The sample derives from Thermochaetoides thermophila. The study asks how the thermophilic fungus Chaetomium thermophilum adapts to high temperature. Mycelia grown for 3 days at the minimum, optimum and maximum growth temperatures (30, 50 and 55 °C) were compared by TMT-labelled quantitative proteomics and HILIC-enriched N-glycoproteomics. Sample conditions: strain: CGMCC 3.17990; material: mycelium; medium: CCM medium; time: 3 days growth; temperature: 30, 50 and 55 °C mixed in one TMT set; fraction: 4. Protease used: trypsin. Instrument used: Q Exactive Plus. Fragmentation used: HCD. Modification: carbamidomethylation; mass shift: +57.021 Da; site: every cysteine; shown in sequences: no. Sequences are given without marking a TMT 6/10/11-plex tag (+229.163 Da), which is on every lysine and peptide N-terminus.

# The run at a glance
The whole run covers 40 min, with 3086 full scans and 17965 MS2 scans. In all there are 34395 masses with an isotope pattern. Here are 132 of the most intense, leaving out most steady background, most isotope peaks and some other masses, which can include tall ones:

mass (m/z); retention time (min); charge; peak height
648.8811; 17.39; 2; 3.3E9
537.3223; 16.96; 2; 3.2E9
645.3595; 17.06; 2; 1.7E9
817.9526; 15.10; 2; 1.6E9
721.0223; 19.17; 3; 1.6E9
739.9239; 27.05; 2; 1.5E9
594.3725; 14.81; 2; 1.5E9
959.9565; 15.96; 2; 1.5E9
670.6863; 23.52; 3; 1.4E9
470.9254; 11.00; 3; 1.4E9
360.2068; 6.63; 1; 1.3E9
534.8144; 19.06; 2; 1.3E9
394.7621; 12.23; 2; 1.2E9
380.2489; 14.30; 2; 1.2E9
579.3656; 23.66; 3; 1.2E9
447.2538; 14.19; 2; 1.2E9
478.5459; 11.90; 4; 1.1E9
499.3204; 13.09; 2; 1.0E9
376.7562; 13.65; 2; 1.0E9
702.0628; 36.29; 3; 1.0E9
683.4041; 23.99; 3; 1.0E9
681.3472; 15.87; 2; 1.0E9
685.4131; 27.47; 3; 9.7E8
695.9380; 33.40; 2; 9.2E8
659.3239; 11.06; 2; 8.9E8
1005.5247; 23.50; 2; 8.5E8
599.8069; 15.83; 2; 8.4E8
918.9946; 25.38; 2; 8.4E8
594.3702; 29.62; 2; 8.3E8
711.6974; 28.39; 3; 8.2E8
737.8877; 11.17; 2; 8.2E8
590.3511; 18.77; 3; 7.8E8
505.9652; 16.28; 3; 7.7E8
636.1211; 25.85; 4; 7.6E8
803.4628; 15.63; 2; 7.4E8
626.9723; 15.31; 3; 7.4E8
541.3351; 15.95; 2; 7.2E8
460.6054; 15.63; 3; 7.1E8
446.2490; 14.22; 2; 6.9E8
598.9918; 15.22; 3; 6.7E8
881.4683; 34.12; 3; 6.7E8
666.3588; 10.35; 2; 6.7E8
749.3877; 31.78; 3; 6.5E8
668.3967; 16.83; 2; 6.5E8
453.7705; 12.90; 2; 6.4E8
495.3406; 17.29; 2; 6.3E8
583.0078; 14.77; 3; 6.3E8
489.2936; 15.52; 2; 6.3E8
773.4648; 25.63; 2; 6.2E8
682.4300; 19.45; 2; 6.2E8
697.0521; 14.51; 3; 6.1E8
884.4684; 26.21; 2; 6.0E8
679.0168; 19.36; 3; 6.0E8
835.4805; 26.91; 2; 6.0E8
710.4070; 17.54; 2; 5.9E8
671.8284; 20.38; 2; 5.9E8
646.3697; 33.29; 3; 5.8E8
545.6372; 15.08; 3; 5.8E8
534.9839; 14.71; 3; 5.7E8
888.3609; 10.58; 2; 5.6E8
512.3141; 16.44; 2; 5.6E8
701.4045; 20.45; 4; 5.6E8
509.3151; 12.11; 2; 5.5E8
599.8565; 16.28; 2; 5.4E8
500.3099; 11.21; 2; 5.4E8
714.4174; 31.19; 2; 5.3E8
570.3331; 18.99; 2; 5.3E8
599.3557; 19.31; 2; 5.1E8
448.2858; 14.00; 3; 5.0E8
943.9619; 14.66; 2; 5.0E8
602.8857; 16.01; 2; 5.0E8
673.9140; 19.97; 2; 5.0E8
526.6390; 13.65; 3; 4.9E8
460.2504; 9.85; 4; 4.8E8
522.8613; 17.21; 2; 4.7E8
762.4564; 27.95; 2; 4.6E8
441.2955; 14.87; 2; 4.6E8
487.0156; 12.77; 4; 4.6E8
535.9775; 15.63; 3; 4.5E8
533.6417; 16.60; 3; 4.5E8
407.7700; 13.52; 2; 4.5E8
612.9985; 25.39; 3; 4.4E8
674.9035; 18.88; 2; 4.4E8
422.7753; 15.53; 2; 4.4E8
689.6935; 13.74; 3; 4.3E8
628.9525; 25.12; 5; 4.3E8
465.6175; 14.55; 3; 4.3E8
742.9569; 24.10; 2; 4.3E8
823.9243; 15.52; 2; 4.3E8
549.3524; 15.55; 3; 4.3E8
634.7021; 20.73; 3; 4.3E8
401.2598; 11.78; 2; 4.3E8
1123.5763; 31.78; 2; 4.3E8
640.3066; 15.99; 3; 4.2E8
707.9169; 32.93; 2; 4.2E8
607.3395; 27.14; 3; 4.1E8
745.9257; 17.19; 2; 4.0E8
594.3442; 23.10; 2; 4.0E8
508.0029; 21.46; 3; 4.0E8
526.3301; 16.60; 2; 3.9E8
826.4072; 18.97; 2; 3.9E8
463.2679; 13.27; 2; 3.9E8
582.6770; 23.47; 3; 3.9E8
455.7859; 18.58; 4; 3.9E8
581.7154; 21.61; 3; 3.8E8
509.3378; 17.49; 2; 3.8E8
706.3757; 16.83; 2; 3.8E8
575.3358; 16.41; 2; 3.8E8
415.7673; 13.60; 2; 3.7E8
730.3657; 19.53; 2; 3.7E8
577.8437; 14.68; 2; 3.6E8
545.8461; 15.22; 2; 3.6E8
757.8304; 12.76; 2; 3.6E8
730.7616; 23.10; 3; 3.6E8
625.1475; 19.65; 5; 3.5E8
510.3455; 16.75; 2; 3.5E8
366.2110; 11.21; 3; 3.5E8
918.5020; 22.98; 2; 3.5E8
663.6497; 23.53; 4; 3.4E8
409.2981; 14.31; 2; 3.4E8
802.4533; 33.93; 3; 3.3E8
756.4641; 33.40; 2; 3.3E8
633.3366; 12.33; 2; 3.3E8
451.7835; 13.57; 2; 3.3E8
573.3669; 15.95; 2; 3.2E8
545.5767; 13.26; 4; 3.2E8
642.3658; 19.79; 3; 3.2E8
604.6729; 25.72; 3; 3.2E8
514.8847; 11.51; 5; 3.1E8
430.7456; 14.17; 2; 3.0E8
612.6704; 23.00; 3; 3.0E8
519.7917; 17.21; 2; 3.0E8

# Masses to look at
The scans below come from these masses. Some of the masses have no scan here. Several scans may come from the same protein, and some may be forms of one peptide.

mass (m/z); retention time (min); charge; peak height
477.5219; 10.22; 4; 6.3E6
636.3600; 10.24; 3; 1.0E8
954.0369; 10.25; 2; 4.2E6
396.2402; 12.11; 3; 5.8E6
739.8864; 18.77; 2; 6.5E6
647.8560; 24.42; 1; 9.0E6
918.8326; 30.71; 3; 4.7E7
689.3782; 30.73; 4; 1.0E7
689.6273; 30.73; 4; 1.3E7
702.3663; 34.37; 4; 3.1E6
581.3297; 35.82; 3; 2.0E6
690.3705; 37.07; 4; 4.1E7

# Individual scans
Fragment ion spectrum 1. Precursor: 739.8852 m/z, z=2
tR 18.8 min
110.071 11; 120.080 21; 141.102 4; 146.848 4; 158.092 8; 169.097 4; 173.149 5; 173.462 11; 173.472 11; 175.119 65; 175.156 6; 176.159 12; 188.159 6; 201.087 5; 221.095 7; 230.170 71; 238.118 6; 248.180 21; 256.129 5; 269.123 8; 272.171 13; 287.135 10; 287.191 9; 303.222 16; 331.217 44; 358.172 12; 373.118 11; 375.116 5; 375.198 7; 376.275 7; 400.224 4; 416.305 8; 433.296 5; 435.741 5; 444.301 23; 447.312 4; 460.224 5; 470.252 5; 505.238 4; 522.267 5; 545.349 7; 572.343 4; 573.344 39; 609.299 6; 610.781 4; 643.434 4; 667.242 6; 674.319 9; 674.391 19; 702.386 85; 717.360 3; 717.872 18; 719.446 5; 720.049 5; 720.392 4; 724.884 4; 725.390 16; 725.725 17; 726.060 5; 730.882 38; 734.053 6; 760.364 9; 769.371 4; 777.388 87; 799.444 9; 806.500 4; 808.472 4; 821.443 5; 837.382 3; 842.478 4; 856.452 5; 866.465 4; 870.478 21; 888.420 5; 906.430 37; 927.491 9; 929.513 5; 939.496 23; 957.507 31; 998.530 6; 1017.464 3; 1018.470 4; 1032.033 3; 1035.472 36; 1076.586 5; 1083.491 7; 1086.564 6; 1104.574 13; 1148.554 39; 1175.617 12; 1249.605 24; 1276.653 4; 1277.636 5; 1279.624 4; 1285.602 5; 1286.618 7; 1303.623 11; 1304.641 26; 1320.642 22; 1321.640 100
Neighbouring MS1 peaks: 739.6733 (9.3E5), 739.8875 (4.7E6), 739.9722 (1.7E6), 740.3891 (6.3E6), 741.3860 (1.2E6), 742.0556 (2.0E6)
What each peak is: immonium F 120.080; int PA-28 141.102; y1-17 158.092; int PA 169.097; y1 175.119; int AE 201.087; intact tag 230.170; int PAS-18 238.118; int PAS 256.129; y2-17 287.135; a1 303.222; b1 331.217; y3-17 358.172; y3 375.198; a2 416.305; b2 444.301; y4-17 505.238; y4 522.267; a3 545.349; b3 573.344; y5 609.299; a4 674.391; b4 702.386; p-18^2+ 730.882; y7-17 760.364; y7 777.388; b5 799.444; a6 842.478; b6 870.478; y8-18 888.420; y8 906.430; a7 929.513; b7-18 939.496; b7 957.507; y9-18 1017.464; y9-18 M+1 1018.470; y9 1035.472; a8 1076.586; b8-18 1086.564; b8 1104.574; y10 1148.554; b9 1175.617
Possible peptides:
* TIEEPASFAER: 0.99

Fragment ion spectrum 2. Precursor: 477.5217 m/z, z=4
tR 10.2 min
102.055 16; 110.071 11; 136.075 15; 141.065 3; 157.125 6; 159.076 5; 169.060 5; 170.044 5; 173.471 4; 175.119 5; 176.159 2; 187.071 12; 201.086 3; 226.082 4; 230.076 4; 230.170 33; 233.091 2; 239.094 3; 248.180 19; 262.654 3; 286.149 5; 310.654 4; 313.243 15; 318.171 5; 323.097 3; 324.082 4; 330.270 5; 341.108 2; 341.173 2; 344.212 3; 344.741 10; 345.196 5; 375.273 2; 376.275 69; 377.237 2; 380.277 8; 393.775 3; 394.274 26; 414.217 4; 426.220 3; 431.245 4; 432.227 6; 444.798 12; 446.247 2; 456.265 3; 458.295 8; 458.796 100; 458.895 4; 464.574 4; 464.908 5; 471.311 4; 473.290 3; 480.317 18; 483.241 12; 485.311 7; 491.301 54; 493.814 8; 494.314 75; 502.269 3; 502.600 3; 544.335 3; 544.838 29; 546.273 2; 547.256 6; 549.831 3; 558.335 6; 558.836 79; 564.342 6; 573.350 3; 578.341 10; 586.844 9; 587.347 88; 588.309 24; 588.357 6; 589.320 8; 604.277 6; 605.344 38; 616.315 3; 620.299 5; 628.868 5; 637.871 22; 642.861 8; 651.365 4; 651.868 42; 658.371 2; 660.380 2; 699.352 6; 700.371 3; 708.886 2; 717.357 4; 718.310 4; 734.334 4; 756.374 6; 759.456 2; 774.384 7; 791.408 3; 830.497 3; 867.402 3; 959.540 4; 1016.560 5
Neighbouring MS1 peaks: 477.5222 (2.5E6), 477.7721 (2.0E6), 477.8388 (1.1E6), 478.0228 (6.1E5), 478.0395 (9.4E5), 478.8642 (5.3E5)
What each peak is: immonium E 102.055; int EG-28 159.076; int EG-18 169.060; int EG 187.071; int EA 201.086; int ND 230.076; intact tag 230.170; b2^2+ 344.741; y1 376.275; b3^2+ 394.274; b4^2+ 458.796; y2-18 473.290; b5-18^2+ 485.311; y2 491.301; b5^2+ 494.314; b6-18^2+ 549.831; b6^2+ 558.836; b7-18^2+ 578.341; b7^2+ 587.347; y3 605.344; b8-18^2+ 642.861; b8^2+ 651.868; b9-17^2+ 700.371; b9^2+ 708.886; y4-17 717.357; y5-17 774.384; y5 791.408
Possible peptides:
* TKVEAEGENDK: 0.99

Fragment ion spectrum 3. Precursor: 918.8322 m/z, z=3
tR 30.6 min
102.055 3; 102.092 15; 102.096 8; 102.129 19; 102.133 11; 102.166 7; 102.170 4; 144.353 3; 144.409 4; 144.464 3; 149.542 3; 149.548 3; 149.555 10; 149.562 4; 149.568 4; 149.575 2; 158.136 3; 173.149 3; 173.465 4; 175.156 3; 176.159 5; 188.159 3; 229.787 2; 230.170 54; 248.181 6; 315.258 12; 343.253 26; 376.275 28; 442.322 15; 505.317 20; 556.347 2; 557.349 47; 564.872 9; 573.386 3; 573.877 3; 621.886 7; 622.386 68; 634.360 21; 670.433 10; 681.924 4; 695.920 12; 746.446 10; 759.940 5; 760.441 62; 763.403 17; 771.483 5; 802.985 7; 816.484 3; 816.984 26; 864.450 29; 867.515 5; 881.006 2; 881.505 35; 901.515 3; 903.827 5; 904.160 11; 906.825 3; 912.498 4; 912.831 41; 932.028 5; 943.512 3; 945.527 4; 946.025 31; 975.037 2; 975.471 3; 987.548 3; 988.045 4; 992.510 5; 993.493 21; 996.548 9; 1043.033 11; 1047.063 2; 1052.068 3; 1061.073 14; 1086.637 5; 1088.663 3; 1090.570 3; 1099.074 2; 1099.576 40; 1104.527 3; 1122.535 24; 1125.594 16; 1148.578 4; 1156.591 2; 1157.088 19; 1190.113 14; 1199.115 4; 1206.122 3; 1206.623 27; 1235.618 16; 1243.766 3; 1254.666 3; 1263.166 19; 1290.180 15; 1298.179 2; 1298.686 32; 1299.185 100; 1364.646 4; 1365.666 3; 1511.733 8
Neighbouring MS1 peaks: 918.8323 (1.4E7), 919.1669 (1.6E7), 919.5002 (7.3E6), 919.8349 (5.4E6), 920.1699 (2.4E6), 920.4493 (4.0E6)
What each peak is: immonium E 102.055; intact tag 230.170; a1 315.258; b1 343.253; y1 376.275; b2 442.322; y2 505.317; b3 557.349; b6^2+ 564.872; b7^2+ 622.386; y3 634.360; b4 670.433; b8^2+ 695.920; b9^2+ 760.441; y4 763.403; b5 771.483; b10^2+ 816.984; y5 864.450; b11^2+ 881.505; p-18^3+ 912.831; b12^2+ 946.025; b13-18^2+ 987.548; b13-17^2+ 988.045; y12^2+ 992.510; y6 993.493; b13^2+ 996.548; y13^2+ 1043.033; b14-18^2+ 1052.068; b14^2+ 1061.073; y14-18^2+ 1090.570; y14^2+ 1099.576; y7-18 1104.527; y7 1122.535; b15^2+ 1125.594; y15-17^2+ 1148.578; y15^2+ 1157.088; b16^2+ 1190.113; y16^2+ 1206.623; y8 1235.618; b7 1243.766; y10 1511.733
Possible peptides:
* LVDITKDFEIEETEEEK: 0.99

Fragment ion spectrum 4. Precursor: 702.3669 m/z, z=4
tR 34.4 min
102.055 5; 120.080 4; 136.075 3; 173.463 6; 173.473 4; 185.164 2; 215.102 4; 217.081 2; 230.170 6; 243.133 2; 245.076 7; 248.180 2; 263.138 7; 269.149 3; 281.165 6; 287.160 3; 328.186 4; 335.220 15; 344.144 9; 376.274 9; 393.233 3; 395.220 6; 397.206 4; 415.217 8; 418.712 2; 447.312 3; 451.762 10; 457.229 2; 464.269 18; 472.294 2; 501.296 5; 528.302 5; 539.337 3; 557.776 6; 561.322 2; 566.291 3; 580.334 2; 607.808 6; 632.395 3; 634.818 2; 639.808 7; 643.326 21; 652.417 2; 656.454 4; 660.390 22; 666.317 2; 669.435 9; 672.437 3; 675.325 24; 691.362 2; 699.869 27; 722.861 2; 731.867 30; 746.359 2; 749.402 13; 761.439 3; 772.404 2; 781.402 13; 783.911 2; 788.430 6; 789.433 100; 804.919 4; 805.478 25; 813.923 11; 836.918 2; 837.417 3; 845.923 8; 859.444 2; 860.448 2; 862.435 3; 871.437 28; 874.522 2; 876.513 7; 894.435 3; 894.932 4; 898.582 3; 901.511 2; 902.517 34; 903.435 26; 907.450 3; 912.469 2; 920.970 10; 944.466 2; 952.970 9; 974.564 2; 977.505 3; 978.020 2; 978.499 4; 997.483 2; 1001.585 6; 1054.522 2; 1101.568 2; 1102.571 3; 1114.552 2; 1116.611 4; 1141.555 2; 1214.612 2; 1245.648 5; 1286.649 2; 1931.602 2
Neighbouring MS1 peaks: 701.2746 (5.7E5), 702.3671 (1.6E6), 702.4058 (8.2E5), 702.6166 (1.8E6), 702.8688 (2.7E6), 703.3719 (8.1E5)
What each peak is: immonium E 102.055; immonium Y 136.075; int VD 215.102; int DE-28 217.081; intact tag 230.170; int EI 243.133; int DE 245.076; int IVD 328.186; y3^2+ 335.220; int VDE 344.144; y1 376.274; b1 393.233; int APVE 397.206; int EIVD 457.229; b2 464.269; y6-17^2+ 557.776; b3 561.322; y6^2+ 566.291; y7-64^2+ 607.808; a4 632.395; y7^2+ 639.808; y8-64^2+ 643.326; b4 660.390; y8-18^2+ 666.317; y3 669.435; y8^2+ 675.325; y9-64^2+ 699.869; y9-18^2+ 722.861; y9^2+ 731.867; y10-64^2+ 749.402; a5 761.439; y10^2+ 781.402; b5 789.433; y11-64^2+ 813.923; y11-18^2+ 836.918; y11-17^2+ 837.417; y11^2+ 845.923; y12-64^2+ 871.437; a6 874.522; y12-18^2+ 894.435; y12-18^2+ M+1 894.932; b6 902.517; y12^2+ 903.435; y13-64^2+ 920.970; y13^2+ 952.970; b7 1001.585; y6-17 1114.552; b8 1116.611; y7-64 1214.612; b9 1245.648
Possible peptides:
* YAPVEIVDEVIAM(+15.99)W(+31.99)EDHRK: 0.85
* none of these: 0.15

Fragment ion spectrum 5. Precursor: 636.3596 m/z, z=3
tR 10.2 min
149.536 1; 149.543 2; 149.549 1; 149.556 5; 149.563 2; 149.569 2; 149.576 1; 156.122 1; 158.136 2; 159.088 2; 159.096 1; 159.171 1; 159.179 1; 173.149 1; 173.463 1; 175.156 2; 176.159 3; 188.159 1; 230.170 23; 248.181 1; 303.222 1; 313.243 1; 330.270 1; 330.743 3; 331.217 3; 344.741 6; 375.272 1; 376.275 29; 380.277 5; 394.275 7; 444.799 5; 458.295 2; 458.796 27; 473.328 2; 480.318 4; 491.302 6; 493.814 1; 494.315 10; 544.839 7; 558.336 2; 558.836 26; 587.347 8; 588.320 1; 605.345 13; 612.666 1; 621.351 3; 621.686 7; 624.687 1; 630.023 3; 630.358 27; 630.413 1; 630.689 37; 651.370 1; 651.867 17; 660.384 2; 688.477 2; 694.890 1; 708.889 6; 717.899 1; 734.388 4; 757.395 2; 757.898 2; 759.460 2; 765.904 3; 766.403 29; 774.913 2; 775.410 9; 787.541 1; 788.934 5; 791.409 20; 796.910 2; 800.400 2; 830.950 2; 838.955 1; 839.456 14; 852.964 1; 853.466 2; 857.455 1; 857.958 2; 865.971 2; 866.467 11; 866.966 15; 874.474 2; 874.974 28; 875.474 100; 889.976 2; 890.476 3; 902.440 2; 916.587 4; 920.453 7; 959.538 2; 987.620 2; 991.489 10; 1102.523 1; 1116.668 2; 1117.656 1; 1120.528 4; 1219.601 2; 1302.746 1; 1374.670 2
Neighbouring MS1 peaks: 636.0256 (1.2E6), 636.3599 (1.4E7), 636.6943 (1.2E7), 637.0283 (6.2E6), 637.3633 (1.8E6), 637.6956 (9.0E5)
The same neutral mass as scan 2, at another charge and at about the same time. Recurring here: scan 2's b6^2+, b7^2+, b8^2+, b9^2+, y1, y2, y3 and y5.
What each peak is: intact tag 230.170; a1 303.222; b1 331.217; b2^2+ 344.741; y1 376.275; b3^2+ 394.275; b4^2+ 458.796; y2 491.302; b5^2+ 494.315; b6^2+ 558.836; b7^2+ 587.347; y3-17 588.320; y3 605.345; p-18^3+ 630.358; p-17^3+ 630.689; b8^2+ 651.867; b2 688.477; b9^2+ 708.889; y4 734.388; b10-18^2+ 757.395; b10-18^2+ M+1 757.898; b10^2+ 766.403; b3 787.541; y10^2+ 788.934; y5 791.409; y6-18 902.440; b4 916.587; y6 920.453; b5 987.620; y7 991.489; y8-18 1102.523; b6 1116.668; y8 1120.528; y9 1219.601
Possible peptides:
* TKVEAEGENDK: 0.99

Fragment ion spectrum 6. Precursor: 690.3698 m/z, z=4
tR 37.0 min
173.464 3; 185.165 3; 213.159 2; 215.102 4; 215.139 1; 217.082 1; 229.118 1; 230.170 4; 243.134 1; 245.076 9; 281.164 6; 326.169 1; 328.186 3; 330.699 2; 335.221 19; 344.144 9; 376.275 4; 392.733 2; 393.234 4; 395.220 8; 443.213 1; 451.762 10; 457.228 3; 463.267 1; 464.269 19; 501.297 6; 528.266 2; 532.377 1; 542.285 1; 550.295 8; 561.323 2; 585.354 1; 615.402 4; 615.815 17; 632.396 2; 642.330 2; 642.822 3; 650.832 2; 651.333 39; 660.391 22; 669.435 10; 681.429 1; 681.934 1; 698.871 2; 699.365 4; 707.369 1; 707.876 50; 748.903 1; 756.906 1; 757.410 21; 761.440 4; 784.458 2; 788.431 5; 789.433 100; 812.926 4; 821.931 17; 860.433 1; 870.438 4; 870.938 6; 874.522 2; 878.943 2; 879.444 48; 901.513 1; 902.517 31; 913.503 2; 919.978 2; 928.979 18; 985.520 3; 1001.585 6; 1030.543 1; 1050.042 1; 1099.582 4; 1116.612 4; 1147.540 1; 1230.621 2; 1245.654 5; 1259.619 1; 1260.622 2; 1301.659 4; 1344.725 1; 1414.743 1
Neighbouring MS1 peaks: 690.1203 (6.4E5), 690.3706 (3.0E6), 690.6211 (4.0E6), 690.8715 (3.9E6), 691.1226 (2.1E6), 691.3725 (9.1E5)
Compared with scan 4, the neutral mass is about 47.99 Da lighter. Shared peaks include scan 4's b5, b6, b7, b8, b9, y1, y3 and y3^2+. Shifted by that mass, divided by the ion's charge: that scan's y7^2+ to 615.815, y8^2+ to 651.333, y9^2+ to 707.876, y10^2+ to 757.410, y11^2+ to 821.931.
What each peak is: int IV-28 185.165; int IV 213.159; int VD 215.102; int EI-28 215.139; int DE-28 217.082; int VE 229.118; intact tag 230.170; int EI 243.134; int DE 245.076; int PVE 326.169; int IVD 328.186; y3^2+ 335.221; int VDE 344.144; y1 376.275; y4^2+ 392.733; b1 393.234; int VDEV 443.213; int EIVD 457.228; b2 464.269; y2 532.377; y6^2+ 550.295; b3 561.323; y7^2+ 615.815; a4 632.396; y8-18^2+ 642.330; y8-17^2+ 642.822; y8^2+ 651.333; b4 660.391; y3 669.435; y9-18^2+ 698.871; y9-17^2+ 699.365; y9^2+ 707.876; y10-17^2+ 748.903; y10^2+ 757.410; a5 761.440; y4 784.458; b5 789.433; y11-18^2+ 812.926; y11^2+ 821.931; y12-18^2+ 870.438; y12-17^2+ 870.938; a6 874.522; y12^2+ 879.444; b6 902.517; y5 913.503; y13-18^2+ 919.978; y13^2+ 928.979; y14^2+ 985.520; b7 1001.585; y15^2+ 1050.042; y6 1099.582; b8 1116.612; y7 1230.621; b9 1245.654; y8 1301.659; b10 1344.725; y9 1414.743
Possible peptides:
* YAPVEIVDEVIAMWEDHRK: 0.99

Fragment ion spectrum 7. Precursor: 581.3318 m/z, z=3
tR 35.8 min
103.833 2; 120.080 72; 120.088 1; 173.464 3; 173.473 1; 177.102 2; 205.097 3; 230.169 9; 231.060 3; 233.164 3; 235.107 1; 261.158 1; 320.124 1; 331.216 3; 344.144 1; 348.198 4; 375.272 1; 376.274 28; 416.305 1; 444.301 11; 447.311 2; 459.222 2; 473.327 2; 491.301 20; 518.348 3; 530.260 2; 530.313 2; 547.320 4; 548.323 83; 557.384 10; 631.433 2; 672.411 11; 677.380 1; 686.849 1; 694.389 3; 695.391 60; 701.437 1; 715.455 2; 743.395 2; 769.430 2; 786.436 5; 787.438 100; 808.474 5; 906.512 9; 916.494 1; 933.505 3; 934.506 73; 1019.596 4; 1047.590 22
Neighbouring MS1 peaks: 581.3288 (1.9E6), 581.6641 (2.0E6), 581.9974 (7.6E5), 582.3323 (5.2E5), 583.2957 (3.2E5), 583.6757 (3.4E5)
What each peak is: -
Possible peptides: no confident match

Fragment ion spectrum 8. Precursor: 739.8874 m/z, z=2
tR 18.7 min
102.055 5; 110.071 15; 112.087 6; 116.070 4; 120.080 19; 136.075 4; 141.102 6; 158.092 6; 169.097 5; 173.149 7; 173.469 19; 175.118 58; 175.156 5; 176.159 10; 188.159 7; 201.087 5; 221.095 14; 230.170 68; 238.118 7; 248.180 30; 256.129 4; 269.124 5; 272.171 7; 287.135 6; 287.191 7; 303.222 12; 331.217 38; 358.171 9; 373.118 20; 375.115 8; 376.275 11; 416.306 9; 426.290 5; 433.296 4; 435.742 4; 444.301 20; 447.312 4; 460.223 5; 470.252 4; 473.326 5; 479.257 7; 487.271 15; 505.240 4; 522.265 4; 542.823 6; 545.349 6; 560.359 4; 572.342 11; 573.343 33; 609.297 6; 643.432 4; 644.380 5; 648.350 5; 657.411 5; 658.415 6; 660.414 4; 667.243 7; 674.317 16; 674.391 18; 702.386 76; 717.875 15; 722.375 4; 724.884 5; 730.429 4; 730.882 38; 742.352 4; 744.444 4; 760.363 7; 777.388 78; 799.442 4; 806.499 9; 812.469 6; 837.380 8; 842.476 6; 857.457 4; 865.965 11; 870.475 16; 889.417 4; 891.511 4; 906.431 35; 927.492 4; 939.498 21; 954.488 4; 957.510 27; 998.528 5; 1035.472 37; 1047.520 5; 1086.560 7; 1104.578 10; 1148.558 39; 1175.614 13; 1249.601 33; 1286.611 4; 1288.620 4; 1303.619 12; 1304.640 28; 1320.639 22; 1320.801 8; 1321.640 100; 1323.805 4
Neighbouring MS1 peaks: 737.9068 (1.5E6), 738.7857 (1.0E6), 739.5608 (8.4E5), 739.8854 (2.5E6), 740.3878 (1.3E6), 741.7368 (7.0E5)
The same precursor as scan 1 and at about the same time. Shared peaks include scan 1's b9, y1, y4, y5, y7, y8, y9 and y10.
What each peak is: immonium E 102.055; immonium R-17 112.087; immonium F 120.080; int PA-28 141.102; y1-17 158.092; int PA 169.097; y1 175.118; int AE 201.087; intact tag 230.170; int PAS-18 238.118; int PAS 256.129; y2-17 287.135; a1 303.222; b1 331.217; y3-17 358.171; a2 416.306; b2-18 426.290; b2 444.301; y4-17 505.240; y4 522.265; a3 545.349; b3 573.343; y5 609.297; a4 674.391; b4 702.386; p-18^2+ 730.882; y7-17 760.363; y7 777.388; b5 799.442; a6 842.476; b6 870.475; y8 906.431; b7-18 939.498; b7 957.510; y9 1035.472; b8-18 1086.560; b8 1104.578; y10 1148.558; b9 1175.614
Possible peptides:
* TIEEPASFAER: 0.99

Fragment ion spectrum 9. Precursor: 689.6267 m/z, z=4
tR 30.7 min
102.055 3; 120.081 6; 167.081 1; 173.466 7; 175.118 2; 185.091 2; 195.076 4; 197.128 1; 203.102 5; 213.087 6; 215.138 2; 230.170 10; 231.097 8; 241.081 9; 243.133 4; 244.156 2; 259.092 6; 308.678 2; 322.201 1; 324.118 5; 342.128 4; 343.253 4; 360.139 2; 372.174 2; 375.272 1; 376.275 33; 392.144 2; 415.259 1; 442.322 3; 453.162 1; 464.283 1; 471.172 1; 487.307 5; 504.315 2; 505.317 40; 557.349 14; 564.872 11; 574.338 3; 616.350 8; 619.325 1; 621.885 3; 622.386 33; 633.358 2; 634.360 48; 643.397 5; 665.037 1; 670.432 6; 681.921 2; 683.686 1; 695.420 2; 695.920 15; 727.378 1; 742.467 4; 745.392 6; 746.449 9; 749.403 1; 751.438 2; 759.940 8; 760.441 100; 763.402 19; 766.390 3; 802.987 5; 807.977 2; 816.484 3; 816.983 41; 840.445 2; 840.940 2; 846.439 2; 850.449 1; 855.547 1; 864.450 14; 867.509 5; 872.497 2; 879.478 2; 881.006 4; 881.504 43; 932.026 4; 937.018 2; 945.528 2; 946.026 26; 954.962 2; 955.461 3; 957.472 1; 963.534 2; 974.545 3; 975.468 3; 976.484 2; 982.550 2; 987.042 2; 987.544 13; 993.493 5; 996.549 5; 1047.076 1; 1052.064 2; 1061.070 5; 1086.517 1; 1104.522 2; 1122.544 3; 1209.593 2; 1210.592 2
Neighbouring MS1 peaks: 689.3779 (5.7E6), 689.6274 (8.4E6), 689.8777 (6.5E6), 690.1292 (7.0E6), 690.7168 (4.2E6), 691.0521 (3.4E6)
What each peak is: immonium E 102.055; immonium F 120.081; int IT-18 197.128; int ET-28 203.102; int ET-18 213.087; int IT 215.138; intact tag 230.170; int ET 231.097; int EE-18 241.081; int EI 243.133; y2-18^2+ 244.156; int EE 259.092; y3-18^2+ 308.678; int EET-18 342.128; b1 343.253; int EET 360.139; int EIE 372.174; y1 376.275; int DFE 392.144; b2 442.322; y2-18 487.307; y2 505.317; b3 557.349; b6^2+ 564.872; int TKD 574.338; y3-18 616.350; b7^2+ 622.386; y3 634.360; b4 670.432; b8^2+ 695.920; y4-18 745.392; int KDFE 749.403; b9-18^2+ 751.438; b9^2+ 760.441; y4 763.402; b10-18^2+ 807.977; b10^2+ 816.983; y5-18 846.439; y5 864.450; b11-18^2+ 872.497; b11^2+ 881.504; b12-18^2+ 937.018; b12^2+ 946.026; b13-18^2+ 987.544; y6 993.493; b13^2+ 996.549; b14-18^2+ 1052.064; b14^2+ 1061.070; y7-18 1104.522; y7 1122.544
Possible peptides:
* LVDITKDFEIEETEEEK via the M+1 peak: 0.99

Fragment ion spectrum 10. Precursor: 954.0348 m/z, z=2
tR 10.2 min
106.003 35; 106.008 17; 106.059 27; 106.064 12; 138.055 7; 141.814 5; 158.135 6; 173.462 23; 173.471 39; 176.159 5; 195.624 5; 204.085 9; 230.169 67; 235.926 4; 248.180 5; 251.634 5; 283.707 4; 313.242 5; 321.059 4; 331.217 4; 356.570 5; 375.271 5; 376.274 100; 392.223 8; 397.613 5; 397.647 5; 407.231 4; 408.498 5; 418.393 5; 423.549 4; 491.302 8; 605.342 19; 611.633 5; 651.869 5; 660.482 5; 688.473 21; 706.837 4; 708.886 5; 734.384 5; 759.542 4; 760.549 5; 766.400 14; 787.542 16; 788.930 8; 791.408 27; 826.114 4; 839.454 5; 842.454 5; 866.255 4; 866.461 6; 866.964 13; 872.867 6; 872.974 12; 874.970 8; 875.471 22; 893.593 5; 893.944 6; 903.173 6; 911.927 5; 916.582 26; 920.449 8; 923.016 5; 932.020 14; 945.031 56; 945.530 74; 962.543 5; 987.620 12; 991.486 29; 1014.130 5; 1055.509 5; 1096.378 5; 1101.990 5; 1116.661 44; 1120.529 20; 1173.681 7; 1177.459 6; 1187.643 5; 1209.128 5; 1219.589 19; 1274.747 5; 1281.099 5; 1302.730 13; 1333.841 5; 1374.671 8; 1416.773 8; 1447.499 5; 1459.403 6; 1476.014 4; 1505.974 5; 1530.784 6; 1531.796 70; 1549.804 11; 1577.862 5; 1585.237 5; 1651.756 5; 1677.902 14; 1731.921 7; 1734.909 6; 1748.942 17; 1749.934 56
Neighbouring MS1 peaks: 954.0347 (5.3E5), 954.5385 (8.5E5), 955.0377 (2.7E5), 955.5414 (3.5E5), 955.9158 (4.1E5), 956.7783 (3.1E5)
The same neutral mass as scan 5, in a different charge state and at about the same time. Recurring here: that scan's y3, y4, y5, y6, y7, y8, y9 and y10^2+.
What each peak is: intact tag 230.169; b1 331.217; y1 376.274; y2 491.302; y3 605.342; b8^2+ 651.869; a2 660.482; b2 688.473; b9^2+ 708.886; y4 734.384; a3 759.542; b10^2+ 766.400; b3 787.542; y10^2+ 788.930; y5 791.408; b4 916.582; y6 920.449; p-18^2+ 945.031; p-17^2+ 945.530; b5 987.620; y7 991.486; b6 1116.661; y8 1120.529; b7 1173.681; y9 1219.589; b8 1302.730; b9 1416.773; b10 1531.796
Possible peptides:
* TKVEAEGENDK: 0.99

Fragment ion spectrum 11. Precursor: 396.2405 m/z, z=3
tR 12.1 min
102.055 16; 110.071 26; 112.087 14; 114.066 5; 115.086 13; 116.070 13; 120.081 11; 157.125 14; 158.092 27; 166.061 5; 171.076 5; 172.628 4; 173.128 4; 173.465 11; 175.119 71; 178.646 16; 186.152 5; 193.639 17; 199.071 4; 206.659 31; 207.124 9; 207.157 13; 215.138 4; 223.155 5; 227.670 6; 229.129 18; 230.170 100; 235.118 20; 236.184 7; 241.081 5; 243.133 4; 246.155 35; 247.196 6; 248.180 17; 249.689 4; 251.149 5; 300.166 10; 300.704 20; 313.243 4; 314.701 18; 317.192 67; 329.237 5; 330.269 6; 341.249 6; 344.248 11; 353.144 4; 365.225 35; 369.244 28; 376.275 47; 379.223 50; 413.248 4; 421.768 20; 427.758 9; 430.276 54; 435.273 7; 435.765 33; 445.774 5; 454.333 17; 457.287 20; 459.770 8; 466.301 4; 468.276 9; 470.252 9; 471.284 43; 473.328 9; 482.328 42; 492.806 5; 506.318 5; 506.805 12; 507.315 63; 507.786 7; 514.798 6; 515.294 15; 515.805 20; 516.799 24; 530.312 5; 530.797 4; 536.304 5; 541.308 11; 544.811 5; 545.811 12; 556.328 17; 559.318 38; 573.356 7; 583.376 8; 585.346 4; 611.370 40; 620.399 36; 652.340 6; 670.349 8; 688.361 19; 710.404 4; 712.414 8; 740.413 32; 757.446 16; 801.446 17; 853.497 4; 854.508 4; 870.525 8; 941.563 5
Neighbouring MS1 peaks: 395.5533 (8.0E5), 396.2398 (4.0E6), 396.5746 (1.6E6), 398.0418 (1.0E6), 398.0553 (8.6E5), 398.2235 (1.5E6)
What each peak is: immonium E 102.055; immonium R-17 112.087; y1-17 158.092; y1 175.119; b1^2+ 193.639; int IE-28 215.138; y2-17 229.129; intact tag 230.170; int IE 243.133; y2 246.155; y3-17 300.166; b3^2+ 314.701; y3 317.192; b4^2+ 379.223; y4-17 413.248; y4 430.276; b5^2+ 435.765; b6^2+ 471.284; b2-17 482.328; b7^2+ 506.805; y5-18 541.308; y5 559.318; b3-17 611.370; y6-18 670.349; y6 688.361; b4-17 740.413; b4 757.446; y7 801.446; b5-17 853.497; b5-17 M+1 854.508; b5 870.525; b6 941.563
Possible peptides:
* RIEELAAR: 0.50
* RLEELAAR: 0.50

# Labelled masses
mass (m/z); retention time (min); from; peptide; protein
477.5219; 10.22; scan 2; TKVEAEGENDK; Heat shock protein hsp90-like protein (G0SH15)
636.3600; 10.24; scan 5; TKVEAEGENDK; Heat shock protein hsp90-like protein (G0SH15)
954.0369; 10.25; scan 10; TKVEAEGENDK; Heat shock protein hsp90-like protein (G0SH15)
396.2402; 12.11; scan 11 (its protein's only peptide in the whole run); RIEELAAR (I or L uncertain); Putative heat shock protein (G0RY37) (rests on one peptide)
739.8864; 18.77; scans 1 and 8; TIEEPASFAER; Heat shock protein hsp90-like protein (G0SH15)
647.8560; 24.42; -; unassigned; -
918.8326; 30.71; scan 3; LVDITKDFEIEETEEEK; Heat shock protein hsp90-like protein (G0SH15)
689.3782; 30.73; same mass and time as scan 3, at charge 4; LVDITKDFEIEETEEEK; Heat shock protein hsp90-like protein (G0SH15)
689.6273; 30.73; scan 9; LVDITKDFEIEETEEEK via the M+1 peak; Heat shock protein hsp90-like protein (G0SH15)
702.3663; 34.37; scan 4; YAPVEIVDEVIAM(+15.99)W(+31.99)EDHRK; serine--tRNA ligase (G0S7G2)
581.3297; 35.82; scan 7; unassigned; -
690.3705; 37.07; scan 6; YAPVEIVDEVIAMWEDHRK; serine--tRNA ligase (G0S7G2)

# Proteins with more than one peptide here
- Scans 1, 2, 3, 5, 8, 9 and 10: 3 peptides of Heat shock protein hsp90-like protein (CTHT_0068330, G0SH15, Chaetomium thermophilum). These scans cover residues 522-538, 628-638 and 658-668 of its 709 residues.